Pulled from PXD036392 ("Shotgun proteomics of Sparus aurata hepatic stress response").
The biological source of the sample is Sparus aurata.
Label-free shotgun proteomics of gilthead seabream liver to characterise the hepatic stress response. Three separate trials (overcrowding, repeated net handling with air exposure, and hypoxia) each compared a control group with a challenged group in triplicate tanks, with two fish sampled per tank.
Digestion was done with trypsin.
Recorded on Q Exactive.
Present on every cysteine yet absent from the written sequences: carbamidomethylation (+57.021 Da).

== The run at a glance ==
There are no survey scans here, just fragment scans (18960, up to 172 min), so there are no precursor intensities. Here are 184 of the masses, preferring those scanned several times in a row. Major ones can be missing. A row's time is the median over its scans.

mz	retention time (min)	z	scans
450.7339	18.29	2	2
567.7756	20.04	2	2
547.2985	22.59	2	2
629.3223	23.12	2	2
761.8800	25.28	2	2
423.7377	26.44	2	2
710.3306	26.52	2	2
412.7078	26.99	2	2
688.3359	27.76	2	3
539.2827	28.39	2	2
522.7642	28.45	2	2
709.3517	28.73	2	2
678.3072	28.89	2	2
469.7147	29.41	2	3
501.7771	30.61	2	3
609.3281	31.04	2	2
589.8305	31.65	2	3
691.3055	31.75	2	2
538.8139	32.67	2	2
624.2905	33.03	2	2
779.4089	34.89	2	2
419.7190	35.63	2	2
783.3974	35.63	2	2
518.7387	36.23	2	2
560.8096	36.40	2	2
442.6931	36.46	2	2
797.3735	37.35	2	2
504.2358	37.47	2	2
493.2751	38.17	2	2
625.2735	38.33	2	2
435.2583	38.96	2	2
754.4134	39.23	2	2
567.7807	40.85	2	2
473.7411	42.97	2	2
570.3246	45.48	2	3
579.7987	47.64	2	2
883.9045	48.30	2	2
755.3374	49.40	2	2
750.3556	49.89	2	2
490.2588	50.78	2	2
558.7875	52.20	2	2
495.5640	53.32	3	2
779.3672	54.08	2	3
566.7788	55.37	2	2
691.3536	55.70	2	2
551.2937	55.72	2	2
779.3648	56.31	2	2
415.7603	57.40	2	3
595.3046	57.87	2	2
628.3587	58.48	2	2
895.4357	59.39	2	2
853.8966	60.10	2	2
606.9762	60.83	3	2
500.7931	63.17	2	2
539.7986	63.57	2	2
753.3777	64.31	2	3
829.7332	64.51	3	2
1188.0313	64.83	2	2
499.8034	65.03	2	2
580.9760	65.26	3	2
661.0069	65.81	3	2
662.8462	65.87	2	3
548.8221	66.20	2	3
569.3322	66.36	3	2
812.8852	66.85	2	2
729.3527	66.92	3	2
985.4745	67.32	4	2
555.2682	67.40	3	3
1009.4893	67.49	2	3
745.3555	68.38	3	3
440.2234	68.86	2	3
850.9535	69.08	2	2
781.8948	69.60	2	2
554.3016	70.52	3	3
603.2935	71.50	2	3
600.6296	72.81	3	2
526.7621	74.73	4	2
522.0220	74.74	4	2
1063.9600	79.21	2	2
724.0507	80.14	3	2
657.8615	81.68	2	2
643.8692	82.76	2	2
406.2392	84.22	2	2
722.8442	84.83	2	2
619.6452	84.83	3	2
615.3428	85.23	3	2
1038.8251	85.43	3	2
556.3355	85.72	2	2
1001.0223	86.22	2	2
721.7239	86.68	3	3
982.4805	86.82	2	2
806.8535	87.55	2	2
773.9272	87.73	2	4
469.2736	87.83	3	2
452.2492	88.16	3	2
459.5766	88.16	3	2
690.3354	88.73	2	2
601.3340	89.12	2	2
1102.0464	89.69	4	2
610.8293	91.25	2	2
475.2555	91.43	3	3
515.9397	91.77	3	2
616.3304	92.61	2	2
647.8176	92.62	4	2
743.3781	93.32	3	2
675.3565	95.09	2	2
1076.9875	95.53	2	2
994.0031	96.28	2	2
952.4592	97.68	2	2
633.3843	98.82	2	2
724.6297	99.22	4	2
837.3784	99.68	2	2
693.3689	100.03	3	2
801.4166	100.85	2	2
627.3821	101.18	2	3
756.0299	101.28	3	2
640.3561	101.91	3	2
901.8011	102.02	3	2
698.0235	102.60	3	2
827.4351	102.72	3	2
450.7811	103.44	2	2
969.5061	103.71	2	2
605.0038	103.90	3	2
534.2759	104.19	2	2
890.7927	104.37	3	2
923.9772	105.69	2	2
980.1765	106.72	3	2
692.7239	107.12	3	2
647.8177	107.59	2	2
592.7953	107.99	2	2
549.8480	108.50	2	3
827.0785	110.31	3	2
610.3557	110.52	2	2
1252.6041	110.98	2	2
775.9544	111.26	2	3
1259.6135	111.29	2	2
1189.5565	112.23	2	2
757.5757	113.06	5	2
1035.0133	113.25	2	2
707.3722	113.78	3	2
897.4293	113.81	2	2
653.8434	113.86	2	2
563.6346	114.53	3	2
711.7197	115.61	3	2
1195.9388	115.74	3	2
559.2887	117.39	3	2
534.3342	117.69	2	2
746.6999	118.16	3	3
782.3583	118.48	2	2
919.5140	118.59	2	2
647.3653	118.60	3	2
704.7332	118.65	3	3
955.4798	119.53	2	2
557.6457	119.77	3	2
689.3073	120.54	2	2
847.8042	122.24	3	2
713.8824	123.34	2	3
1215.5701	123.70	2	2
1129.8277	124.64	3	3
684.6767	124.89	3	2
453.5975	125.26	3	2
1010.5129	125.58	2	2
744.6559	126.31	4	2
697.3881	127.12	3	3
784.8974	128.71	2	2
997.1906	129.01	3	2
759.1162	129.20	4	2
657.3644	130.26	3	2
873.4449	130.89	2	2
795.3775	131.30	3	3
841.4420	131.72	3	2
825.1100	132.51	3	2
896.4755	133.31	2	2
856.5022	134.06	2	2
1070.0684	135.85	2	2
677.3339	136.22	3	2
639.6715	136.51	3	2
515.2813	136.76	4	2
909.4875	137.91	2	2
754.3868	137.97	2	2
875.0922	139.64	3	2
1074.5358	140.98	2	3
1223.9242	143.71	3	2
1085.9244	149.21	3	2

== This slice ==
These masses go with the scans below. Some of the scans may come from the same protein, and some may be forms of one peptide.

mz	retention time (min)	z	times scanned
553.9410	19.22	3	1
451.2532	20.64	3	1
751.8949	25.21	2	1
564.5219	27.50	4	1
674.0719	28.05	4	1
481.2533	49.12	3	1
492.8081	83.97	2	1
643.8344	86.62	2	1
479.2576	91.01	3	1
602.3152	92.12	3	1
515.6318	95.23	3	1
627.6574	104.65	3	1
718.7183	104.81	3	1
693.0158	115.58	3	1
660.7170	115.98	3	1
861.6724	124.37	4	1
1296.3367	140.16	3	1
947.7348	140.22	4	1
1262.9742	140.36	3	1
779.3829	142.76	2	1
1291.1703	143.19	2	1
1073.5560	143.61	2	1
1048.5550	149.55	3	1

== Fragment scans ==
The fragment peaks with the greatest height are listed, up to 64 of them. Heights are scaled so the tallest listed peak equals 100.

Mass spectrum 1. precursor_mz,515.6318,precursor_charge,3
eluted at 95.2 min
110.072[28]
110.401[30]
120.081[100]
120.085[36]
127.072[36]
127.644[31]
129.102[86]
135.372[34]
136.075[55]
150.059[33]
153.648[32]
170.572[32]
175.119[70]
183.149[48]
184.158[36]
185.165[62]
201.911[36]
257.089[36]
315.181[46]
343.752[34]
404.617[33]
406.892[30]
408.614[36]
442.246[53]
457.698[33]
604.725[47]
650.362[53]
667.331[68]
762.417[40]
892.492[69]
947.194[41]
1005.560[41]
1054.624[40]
Proposed sequence: not identified

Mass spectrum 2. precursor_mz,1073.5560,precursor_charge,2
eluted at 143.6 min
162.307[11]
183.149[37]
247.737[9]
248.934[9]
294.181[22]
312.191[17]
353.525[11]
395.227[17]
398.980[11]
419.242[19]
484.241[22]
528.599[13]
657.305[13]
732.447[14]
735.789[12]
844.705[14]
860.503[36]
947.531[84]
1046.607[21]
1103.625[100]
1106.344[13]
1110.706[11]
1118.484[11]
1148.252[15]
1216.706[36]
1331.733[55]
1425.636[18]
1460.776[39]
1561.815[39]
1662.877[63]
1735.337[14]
Proposed sequence: SGEPITTEDLGVSGALTVLMR (0.99)
Marked peaks: 294.181 (int(PIT-H2O)), 312.191 (int(PIT)), 419.242 (y3), 484.241 (b5), 657.305 (int(PITTED)), 732.447 (y6), 860.503 (y8), 947.531 (y9), 1046.607 (y10), 1103.625 (y11), 1216.706 (y12), 1331.733 (y13), 1460.776 (y14), 1561.815 (y15), 1662.877 (y16)

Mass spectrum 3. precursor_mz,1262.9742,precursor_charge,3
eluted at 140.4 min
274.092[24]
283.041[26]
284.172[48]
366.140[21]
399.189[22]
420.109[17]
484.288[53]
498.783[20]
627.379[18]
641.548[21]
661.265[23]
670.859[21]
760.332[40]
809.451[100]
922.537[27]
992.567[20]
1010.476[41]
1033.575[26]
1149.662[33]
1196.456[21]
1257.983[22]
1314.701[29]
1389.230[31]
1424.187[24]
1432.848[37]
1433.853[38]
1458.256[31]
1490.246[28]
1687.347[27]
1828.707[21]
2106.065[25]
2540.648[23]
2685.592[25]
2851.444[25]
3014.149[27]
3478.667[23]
Proposed sequence: TATEEEVLHSITEVNENSSFHGLIVQLPLDSIHK (0.90)
Marked peaks: 284.172 (y2), 484.288 (y4), 661.265 (b6), 760.332 (b7), 809.451 (y7), 922.537 (y8), 1010.476 (b9), 1033.575 (y9-NH3), 1149.662 (y10), 1389.230 (y25 2+), 1424.187 (b26-H2O 2+), 1432.848 (y13), 1433.853 (y13 13C), 1687.347 (b31-NH3 2+)

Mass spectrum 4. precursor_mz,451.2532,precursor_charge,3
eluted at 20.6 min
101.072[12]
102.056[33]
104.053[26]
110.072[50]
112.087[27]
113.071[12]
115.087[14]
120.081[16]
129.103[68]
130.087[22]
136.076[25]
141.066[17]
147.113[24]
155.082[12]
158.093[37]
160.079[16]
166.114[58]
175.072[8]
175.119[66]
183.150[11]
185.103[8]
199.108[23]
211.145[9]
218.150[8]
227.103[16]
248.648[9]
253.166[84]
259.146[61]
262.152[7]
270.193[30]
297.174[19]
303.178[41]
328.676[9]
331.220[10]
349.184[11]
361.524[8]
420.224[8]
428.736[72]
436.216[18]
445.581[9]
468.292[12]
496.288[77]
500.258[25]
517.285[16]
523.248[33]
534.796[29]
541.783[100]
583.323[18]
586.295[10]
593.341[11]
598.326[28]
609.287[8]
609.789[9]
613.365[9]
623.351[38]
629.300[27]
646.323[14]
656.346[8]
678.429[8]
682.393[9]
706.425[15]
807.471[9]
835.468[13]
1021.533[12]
Proposed sequence: IRPEPLEGERR (0.99)
Marked peaks: 102.056 (immonium E), 112.087 (immonium R-NH3), 158.093 (y1-NH3), 166.114 (y2 2+), 175.119 (y1), 183.150 (int(PL-CO)), 199.108 (int(PE-CO)), 211.145 (int(PL)), 227.103 (int(PE)), 248.648 (b4 2+), 253.166 (b2-NH3), 259.146 (y4 2+), 270.193 (b2), 297.174 (b5 2+), 331.220 (y2), 361.524 (y9 3+), 420.224 (y7-NH3 2+), 428.736 (y7 2+), 445.581 (p-NH3 3+), 468.292 (a4), 496.288 (b4), 500.258 (y4-NH3), 517.285 (y4), 541.783 (y9 2+), 593.341 (b5), 629.300 (y5-NH3), 646.323 (y5), 678.429 (a6), 706.425 (b6), 807.471 (a7), 835.468 (b7), 1021.533 (b9)

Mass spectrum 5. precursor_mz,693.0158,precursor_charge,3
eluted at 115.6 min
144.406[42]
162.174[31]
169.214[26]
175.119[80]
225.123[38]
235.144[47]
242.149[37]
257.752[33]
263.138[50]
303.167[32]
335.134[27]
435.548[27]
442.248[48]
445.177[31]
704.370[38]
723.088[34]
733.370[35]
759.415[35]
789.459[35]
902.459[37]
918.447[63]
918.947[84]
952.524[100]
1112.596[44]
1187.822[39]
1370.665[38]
Proposed sequence: LQQLFRDVEDEETWIR (0.60)
Marked peaks: 175.119 (y1), 225.123 (b2-NH3), 242.149 (b2), 442.248 (b7-H2O 2+), 704.370 (y5), 918.447 (y14 2+), 918.947 (y14 2+ 13C)

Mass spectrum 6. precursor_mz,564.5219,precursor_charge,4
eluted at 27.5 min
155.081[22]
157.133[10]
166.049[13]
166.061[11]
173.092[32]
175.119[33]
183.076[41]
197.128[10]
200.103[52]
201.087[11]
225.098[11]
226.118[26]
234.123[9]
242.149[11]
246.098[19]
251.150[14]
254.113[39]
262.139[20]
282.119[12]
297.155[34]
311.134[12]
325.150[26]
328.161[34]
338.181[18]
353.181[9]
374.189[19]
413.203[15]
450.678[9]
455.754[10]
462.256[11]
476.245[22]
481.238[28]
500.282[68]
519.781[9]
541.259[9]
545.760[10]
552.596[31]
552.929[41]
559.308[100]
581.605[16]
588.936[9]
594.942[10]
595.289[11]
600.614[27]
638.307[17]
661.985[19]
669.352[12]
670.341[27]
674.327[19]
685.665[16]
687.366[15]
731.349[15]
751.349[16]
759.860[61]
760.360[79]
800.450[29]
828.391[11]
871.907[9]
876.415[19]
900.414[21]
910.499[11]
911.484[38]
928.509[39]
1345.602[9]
Proposed sequence: EAAALGSHGNSAVEVDRDTAER (0.99)
Marked peaks: 173.092 (a2), 175.119 (y1), 183.076 (b2-H2O), 201.087 (b2), 242.149 (int(ALG)), 254.113 (b3-H2O), 282.119 (int(GSH)), 325.150 (b4-H2O), 374.189 (y6 2+), 476.245 (y4), 481.238 (y8 2+), 545.760 (y9 2+), 552.596 (y15 3+), 552.929 (y15 3+ 13C), 581.605 (y16 3+), 595.289 (y10 2+), 600.614 (y17 3+), 638.307 (y18 3+), 661.985 (y19 3+), 674.327 (y12 2+), 685.665 (y20 3+), 731.349 (y13 2+), 751.349 (y14-NH3 2+), 759.860 (y14 2+), 760.360 (y14 2+ 13C), 828.391 (y15 2+), 871.907 (y16 2+), 900.414 (y17 2+)

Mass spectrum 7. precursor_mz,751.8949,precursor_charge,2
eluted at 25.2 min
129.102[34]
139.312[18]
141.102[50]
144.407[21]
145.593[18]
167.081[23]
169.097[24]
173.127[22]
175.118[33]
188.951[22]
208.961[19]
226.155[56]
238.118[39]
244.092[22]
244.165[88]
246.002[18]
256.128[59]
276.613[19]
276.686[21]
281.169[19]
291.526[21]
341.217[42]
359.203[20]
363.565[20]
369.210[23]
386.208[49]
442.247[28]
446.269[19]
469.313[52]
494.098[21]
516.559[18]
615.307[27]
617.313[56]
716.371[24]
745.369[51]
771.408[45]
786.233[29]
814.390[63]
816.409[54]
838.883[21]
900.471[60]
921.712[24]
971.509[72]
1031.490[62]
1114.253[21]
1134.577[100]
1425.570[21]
Proposed sequence: APSIYATNSEPKPK (0.99)
Marked peaks: 129.102 (y1-H2O), 141.102 (a2), 169.097 (b2), 226.155 (y2-H2O), 238.118 (b3-H2O), 244.165 (y2), 256.128 (b3), 341.217 (a4), 369.210 (b4), 469.313 (y4), 716.371 (y13 2+), 900.471 (y8), 971.509 (y9), 1134.577 (y10)

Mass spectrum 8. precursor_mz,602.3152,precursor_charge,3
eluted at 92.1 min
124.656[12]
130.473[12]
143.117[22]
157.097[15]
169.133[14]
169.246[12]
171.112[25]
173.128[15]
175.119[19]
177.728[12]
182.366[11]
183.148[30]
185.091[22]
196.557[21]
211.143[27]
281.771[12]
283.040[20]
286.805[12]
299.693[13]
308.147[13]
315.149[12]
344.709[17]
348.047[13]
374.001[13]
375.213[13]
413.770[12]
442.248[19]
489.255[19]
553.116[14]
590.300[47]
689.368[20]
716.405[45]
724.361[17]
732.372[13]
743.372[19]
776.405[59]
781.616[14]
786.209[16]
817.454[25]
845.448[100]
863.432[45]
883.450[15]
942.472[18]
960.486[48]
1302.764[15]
Proposed sequence: FARLDIEPSSVTWQR (0.99)
Marked peaks: 157.097 (int(PS-CO)), 175.119 (y1), 185.091 (int(PS)), 375.213 (b3), 489.255 (y3), 590.300 (y4), 689.368 (y5), 716.405 (b6), 743.372 (b13-NH3 2+), 776.405 (y6), 817.454 (a7), 845.448 (b7), 863.432 (y7), 942.472 (y8-H2O), 960.486 (y8)

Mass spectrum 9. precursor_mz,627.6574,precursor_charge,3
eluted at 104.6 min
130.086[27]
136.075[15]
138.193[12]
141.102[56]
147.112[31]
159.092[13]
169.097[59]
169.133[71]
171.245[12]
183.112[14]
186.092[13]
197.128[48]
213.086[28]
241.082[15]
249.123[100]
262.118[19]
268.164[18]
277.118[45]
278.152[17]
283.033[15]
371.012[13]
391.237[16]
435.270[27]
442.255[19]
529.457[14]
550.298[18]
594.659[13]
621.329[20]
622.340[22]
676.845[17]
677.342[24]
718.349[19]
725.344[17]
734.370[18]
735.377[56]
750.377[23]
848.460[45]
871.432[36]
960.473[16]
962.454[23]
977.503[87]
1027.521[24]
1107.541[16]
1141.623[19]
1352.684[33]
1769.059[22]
Proposed sequence: APVFNPDLGVHEVDLMK (0.99)
Marked peaks: 130.086 (y1-NH3), 141.102 (a2), 147.112 (y1), 169.097 (b2), 268.164 (b3), 278.152 (y2), 391.237 (y3), 676.845 (y12 2+), 677.342 (y12 2+ 13C), 734.370 (y6), 871.432 (y7), 1027.521 (y9), 1352.684 (y12)

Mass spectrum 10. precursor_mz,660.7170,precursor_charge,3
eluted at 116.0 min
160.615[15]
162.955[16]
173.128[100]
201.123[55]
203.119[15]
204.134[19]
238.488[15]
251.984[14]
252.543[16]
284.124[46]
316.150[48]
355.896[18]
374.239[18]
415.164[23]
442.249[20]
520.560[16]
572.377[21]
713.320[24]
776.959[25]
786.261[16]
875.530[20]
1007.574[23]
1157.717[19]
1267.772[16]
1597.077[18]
Proposed sequence: TVDLPGEVGKADILVVGIGK (0.90)
Marked peaks: 173.128 (a2), 201.123 (b2), 204.134 (y2), 284.124 (int(PGE)), 316.150 (b3), 374.239 (y4), 572.377 (y6)

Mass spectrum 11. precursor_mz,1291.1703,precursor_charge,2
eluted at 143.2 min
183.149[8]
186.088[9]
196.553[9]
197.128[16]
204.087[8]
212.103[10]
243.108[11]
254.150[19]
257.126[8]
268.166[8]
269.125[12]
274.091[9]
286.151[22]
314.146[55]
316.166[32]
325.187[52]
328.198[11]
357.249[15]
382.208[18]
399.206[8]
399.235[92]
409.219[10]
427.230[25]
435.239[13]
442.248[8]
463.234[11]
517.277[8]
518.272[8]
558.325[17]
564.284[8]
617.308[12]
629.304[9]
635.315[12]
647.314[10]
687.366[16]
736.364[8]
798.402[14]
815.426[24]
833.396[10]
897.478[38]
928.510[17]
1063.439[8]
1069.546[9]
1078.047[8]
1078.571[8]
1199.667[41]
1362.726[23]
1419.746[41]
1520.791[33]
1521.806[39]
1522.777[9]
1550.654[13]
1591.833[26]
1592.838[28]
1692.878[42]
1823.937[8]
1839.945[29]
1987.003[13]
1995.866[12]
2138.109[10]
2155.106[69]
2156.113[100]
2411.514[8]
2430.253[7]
Proposed sequence: AGGAGIPAFFTATGYGTLIQEGGSPIK (0.99)
Marked peaks: 186.088 (b3), 243.108 (int(GGAG)), 257.126 (b4), 268.166 (int(GIP)), 286.151 (a5), 314.146 (b5), 316.166 (int(PAF)), 357.249 (y3), 399.235 (a6), 409.219 (b6-H2O), 427.230 (b6), 463.234 (int(PAFF)), 558.325 (y6), 564.284 (int(PAFFT)), 635.315 (int(PAFFTA)), 687.366 (y7), 798.402 (y8-NH3), 815.426 (y8), 928.510 (y9), 1069.546 (y21-NH3 2+), 1078.047 (y21 2+), 1199.667 (y12), 1362.726 (y13), 1419.746 (y14), 1520.791 (y15), 1521.806 (y15 13C), 1591.833 (y16), 1592.838 (y16 13C), 1692.878 (y17), 1839.945 (y18), 1987.003 (y19), 2155.106 (y21), 2156.113 (y21 13C)

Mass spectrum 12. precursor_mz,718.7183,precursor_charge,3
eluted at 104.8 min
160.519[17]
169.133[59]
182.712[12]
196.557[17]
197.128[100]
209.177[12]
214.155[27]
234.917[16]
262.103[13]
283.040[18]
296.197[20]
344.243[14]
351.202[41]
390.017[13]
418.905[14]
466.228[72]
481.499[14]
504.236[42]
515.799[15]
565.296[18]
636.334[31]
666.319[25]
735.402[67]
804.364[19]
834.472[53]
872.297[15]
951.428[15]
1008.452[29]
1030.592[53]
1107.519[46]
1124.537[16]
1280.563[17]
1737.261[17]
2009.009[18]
Proposed sequence: QIENAQHFGVPVVVAVN[+0.9840]GFK (0.90)
Marked peaks: 169.133 (int(VP-CO)), 197.128 (int(VP)), 214.155 (a2), 296.197 (int(VPV)), 351.202 (y3), 466.228 (y4), 504.236 (b9-H2O 2+), 515.799 (y10 2+), 565.296 (y5), 636.334 (y6), 666.319 (b6-H2O), 735.402 (y7), 804.364 (b7-NH3), 834.472 (y8), 951.428 (b8-NH3), 1008.452 (b9-NH3), 1030.592 (y10), 1107.519 (b10-NH3), 1124.537 (b10)

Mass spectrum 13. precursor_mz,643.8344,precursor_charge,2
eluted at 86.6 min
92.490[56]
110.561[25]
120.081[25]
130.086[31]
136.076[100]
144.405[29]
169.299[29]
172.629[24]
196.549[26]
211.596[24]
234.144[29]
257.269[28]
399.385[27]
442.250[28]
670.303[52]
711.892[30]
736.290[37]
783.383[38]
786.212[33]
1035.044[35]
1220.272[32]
Proposed sequence: [-17.0265]-QLERCLRNSK (0.90)
Marked peaks: 130.086 (y1-NH3), 234.144 (y2), 670.303 (b5), 783.383 (b6)

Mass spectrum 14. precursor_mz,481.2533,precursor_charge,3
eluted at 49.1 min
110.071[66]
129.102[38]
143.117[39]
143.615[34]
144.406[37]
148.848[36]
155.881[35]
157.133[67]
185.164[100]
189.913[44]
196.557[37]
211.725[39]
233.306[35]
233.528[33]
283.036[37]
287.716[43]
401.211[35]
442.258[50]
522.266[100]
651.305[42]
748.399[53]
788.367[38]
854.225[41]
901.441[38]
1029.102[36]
Proposed sequence: AIQEVLHEPSYR (0.90)
Marked peaks: 110.071 (immonium H), 157.133 (a2), 522.266 (y4), 651.305 (y5), 788.367 (y6), 901.441 (y7)

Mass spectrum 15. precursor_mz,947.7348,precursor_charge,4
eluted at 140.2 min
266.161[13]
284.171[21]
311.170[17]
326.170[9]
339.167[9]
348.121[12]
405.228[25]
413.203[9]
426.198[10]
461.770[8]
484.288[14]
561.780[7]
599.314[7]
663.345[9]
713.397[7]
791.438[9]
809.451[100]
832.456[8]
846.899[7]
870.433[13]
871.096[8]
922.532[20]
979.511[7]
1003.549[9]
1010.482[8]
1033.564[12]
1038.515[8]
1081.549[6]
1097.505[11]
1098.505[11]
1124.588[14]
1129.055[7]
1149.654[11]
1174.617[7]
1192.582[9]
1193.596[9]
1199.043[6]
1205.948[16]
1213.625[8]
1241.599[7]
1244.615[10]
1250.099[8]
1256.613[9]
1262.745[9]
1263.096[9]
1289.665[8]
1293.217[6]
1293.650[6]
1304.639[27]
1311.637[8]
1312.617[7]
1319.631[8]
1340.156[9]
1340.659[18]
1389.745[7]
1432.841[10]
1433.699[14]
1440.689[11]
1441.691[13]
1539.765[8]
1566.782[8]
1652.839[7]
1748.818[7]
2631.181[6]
Proposed sequence: TATEEEVLHSITEVNENSSFHGLIVQLPLDSIHK picked at isotope +1 (0.85)
Marked peaks: 266.161 (y2-H2O), 284.171 (y2), 326.170 (int(PLD)), 405.228 (y7 2+), 413.203 (int(PLDS)), 461.770 (y8 2+), 484.288 (y4), 599.314 (y5), 663.345 (int(PLDSIH)), 791.438 (y7-H2O), 809.451 (y7), 922.532 (y8), 1010.482 (b9), 1033.564 (y9-NH3), 1097.505 (b10), 1098.505 (b10 13C), 1124.588 (y20 2+), 1149.654 (y10), 1192.582 (b11-H2O), 1193.596 (b11-H2O 13C), 1262.745 (y11), 1263.096 (b23 2+), 1311.637 (b12), 1319.631 (b24 2+), 1432.841 (y13), 1440.689 (b13), 1441.691 (b13 13C), 1539.765 (b14)

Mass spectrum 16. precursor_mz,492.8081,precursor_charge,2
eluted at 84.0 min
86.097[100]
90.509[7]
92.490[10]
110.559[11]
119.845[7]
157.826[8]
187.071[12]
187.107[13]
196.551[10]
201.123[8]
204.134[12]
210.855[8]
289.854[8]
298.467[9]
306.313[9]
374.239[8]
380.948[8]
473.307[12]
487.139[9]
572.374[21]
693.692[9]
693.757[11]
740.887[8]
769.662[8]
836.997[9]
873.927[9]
Relative to scan 10, the neutral mass is about 995.53 Da lighter. The peaks in common include that scan's y2, y4 and y6.
Proposed sequence: ADILVVGIGK (0.99)
Marked peaks: 86.097 (immonium L/I), 187.071 (b2), 187.107 (y2-NH3), 204.134 (y2), 374.239 (y4), 473.307 (y5), 572.374 (y6)

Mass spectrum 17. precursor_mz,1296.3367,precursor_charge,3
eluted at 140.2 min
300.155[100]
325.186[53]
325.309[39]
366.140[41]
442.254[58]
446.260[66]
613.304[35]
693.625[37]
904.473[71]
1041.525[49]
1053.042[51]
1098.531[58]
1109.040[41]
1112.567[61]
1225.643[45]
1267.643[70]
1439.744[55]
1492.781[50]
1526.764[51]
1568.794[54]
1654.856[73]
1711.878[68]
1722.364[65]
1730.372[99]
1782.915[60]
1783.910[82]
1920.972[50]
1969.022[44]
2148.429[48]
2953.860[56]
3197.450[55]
Proposed sequence: DAIKPNLMQTLEGNPVFVHAGPFANIAHGNSSILADK (0.90)
Marked peaks: 300.155 (b3), 325.186 (int(PNL)), 446.260 (y4), 904.473 (y9), 1041.525 (y10), 1053.042 (b19 2+), 1112.567 (b10), 1225.643 (b11), 1568.794 (b30-H2O 2+), 1654.856 (y16), 1711.878 (y17), 1730.372 (y33 2+), 1782.915 (y18), 1783.910 (y18 13C)

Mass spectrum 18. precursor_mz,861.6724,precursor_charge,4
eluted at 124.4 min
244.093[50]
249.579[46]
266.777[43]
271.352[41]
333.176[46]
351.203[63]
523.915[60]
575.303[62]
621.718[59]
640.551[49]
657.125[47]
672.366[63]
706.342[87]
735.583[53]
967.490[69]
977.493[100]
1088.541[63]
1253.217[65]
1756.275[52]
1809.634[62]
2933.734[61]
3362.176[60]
Proposed sequence: ENLLDEHGSIALRQDQIENQYGTLMELGEK (0.60)
Marked peaks: 244.093 (b2), 333.176 (y3), 575.303 (y5), 706.342 (y6), 977.493 (y9), 1088.541 (b19 2+)

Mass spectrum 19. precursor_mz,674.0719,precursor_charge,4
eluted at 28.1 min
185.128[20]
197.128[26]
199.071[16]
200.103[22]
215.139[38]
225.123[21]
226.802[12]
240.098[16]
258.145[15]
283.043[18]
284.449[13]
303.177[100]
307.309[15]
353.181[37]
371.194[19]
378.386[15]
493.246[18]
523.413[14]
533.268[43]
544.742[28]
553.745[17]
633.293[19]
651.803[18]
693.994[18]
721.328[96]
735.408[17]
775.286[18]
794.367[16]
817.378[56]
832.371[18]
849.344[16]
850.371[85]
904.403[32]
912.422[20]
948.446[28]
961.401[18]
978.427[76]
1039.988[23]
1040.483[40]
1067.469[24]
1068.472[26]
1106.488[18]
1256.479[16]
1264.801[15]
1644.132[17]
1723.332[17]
Proposed sequence: LAQSSAGPSAPRPGPHDYSPSSGADQR (0.90)
Marked peaks: 185.128 (b2), 303.177 (y2), 353.181 (int(PSAP)), 633.293 (y6), 794.367 (y24 3+), 817.378 (y8), 904.403 (y9), 912.422 (y17 2+), 1039.988 (y20 2+), 1040.483 (y20 2+ 13C), 1067.469 (y10), 1068.472 (y10 13C)
Apparently also in the isolation window: ELQQEGMTEAGR/2 at m/z 674.81, with 371.194 (b3), 533.268 (y5), 721.328 (y7), 850.371 (y8), 978.427 (y9), 1106.488 (y10)

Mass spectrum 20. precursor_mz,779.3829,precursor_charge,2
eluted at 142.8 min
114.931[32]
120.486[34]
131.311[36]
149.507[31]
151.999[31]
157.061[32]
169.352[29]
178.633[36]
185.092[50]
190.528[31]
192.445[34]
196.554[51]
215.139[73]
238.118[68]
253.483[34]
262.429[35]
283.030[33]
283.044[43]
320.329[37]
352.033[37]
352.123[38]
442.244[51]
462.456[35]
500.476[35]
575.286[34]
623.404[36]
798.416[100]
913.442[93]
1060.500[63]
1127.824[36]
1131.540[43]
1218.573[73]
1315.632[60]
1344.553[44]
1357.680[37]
Proposed sequence: ELPSAFDFVEFTR (0.99)
Marked peaks: 215.139 (a2), 798.416 (y6), 913.442 (y7), 1060.500 (y8), 1131.540 (y9), 1218.573 (y10), 1315.632 (y11)

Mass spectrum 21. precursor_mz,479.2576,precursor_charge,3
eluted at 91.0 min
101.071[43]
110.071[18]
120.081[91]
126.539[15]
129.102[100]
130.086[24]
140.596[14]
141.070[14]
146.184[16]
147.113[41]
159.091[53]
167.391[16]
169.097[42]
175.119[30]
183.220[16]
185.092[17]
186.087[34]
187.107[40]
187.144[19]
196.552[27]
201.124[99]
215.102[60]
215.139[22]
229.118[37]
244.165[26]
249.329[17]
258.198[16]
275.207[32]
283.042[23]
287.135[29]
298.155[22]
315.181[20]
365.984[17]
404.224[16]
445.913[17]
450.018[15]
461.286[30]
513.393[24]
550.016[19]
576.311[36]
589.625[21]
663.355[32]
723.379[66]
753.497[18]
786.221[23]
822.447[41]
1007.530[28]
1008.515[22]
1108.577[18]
Proposed sequence: VDLTGQVFDWKK (0.99)
Marked peaks: 101.071 (immonium Q), 120.081 (immonium F), 129.102 (y1-H2O), 130.086 (y1-NH3), 147.113 (y1), 159.091 (immonium W), 187.107 (a2), 215.102 (b2), 275.207 (y2), 287.135 (int(TGQ)), 461.286 (y3), 576.311 (y4), 723.379 (y5), 822.447 (y6), 1007.530 (y8), 1108.577 (y9)

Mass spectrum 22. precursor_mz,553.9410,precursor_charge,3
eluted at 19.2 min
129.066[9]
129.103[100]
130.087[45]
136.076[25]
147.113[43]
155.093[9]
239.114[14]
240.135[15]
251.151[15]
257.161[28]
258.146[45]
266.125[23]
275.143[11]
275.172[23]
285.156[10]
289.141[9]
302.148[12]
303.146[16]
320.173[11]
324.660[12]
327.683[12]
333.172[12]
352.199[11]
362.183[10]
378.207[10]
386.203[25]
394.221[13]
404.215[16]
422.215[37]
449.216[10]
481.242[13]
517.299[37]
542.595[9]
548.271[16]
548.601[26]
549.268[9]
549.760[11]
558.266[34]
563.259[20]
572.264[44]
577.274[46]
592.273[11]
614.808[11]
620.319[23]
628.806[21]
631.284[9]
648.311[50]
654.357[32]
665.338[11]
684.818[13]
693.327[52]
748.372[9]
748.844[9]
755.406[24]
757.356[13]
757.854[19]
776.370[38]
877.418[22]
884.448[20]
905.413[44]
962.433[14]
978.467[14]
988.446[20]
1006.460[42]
Proposed sequence: YREQAQETHLEQK (0.99)
Marked peaks: 129.103 (y1-H2O), 130.087 (y1-NH3), 136.076 (immonium Y), 147.113 (y1), 239.114 (int(TH)), 251.151 (int(HL)), 257.161 (y2-H2O), 258.146 (y2-NH3), 275.172 (y2), 289.141 (b4 2+), 303.146 (b2-NH3), 320.173 (b2), 324.660 (b5 2+), 327.683 (y5 2+), 352.199 (int(THL)), 378.207 (y6 2+), 386.203 (y3-H2O), 404.215 (y3), 449.216 (b3), 481.242 (int(ETHL)), 517.299 (y4), 548.271 (p-NH3 3+), 548.601 (p-NH3 3+ 13C), 563.259 (b9-H2O 2+), 572.264 (b9 2+), 577.274 (b4), 620.319 (a5), 628.806 (b10 2+), 631.284 (b5-NH3), 648.311 (b5), 654.357 (y5), 684.818 (b11-NH3 2+), 693.327 (b11 2+), 748.372 (a6), 748.844 (b12-NH3 2+), 755.406 (y6), 757.356 (b12 2+), 757.854 (b12 2+ 13C), 776.370 (b6), 877.418 (a7), 884.448 (y7), 905.413 (b7), 978.467 (a8), 988.446 (b8-H2O), 1006.460 (b8)

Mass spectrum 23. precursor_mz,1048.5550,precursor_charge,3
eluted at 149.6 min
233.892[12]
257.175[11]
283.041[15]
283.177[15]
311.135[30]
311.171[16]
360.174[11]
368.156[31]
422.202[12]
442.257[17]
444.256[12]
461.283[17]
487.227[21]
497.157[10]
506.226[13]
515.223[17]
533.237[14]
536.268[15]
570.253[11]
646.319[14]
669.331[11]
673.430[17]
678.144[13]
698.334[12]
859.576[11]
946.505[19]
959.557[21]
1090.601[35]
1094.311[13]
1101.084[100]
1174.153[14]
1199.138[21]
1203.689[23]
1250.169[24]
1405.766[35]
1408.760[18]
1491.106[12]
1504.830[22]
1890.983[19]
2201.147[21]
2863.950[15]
Proposed sequence: EQAGFITPVPGGVGPMTVAMLMANTVLSAKR (0.90)
Marked peaks: 311.135 (b3-H2O), 311.171 (int(VPGG)), 368.156 (b4-H2O), 444.256 (y4-NH3), 461.283 (y4), 515.223 (b5-H2O), 533.237 (b5), 646.319 (b6), 673.430 (y6), 959.557 (y9), 1090.601 (y10), 1101.084 (y22 2+), 1199.138 (y24 2+), 1203.689 (y11), 1405.766 (y13), 1504.830 (y14), 1890.983 (y18), 2201.147 (y22)

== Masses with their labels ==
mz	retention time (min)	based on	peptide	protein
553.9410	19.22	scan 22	YREQAQETHLEQK	EIF3B
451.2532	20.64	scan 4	IRPEPLEGERR	ACOT11
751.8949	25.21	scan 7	APSIYATNSEPKPK	COBLL1
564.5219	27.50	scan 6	EAAALGSHGNSAVEVDRDTAER	ATP6V1G1
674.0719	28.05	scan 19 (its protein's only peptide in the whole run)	LAQSSAGPSAPRPGPHDYSPSSGADQR	ATXN2 (rests on one peptide)
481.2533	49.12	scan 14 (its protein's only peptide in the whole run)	AIQEVLHEPSYR	Uncharacterized protein (A0A671VL44) (rests on one peptide)
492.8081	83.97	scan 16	ADILVVGIGK	MTHFD1
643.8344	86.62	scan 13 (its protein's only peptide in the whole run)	[-17.0265]-QLERCLRNSK	EXOSC9 (rests on one peptide)
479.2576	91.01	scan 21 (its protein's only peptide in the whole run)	VDLTGQVFDWKK	Butyrophilin-like protein 1 (A0A671UH75) (rests on one peptide)
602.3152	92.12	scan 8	FARLDIEPSSVTWQR	MTHFD1
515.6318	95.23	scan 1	not assigned	-
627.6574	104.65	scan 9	APVFNPDLGVHEVDLMK	NNT
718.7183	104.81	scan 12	QIENAQHFGVPVVVAVN[+0.9840]GFK	MTHFD1
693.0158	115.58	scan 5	LQQLFRDVEDEETWIR (uncertain)	SPTAN1, if the peptide is right
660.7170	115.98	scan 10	TVDLPGEVGKADILVVGIGK	MTHFD1
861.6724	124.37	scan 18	ENLLDEHGSIALRQDQIENQYGTLMELGEK (uncertain)	SPTAN1, if the peptide is right
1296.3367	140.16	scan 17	DAIKPNLMQTLEGNPVFVHAGPFANIAHGNSSILADK	MTHFD1
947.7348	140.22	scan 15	TATEEEVLHSITEVNENSSFHGLIVQLPLDSIHK picked at isotope +1	MTHFD1
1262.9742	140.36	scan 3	TATEEEVLHSITEVNENSSFHGLIVQLPLDSIHK	MTHFD1
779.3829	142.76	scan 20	ELPSAFDFVEFTR	SPTAN1
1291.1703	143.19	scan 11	AGGAGIPAFFTATGYGTLIQEGGSPIK	OXCT2
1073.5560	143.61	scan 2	SGEPITTEDLGVSGALTVLMR	MTHFD1
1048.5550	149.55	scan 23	EQAGFITPVPGGVGPMTVAMLMANTVLSAKR	MTHFD1

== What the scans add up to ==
- Scans 2, 3, 8, 10, 12, 15, 16, 17 and 23: 8 peptides of C-1-tetrahydrofolate synthase, cytoplasmic (MTHFD1, A0A671XDP2). These scans cover residues 74-107, 198-217, 262-292, 517-531, 595-652 and 740-759 of its 934 residues.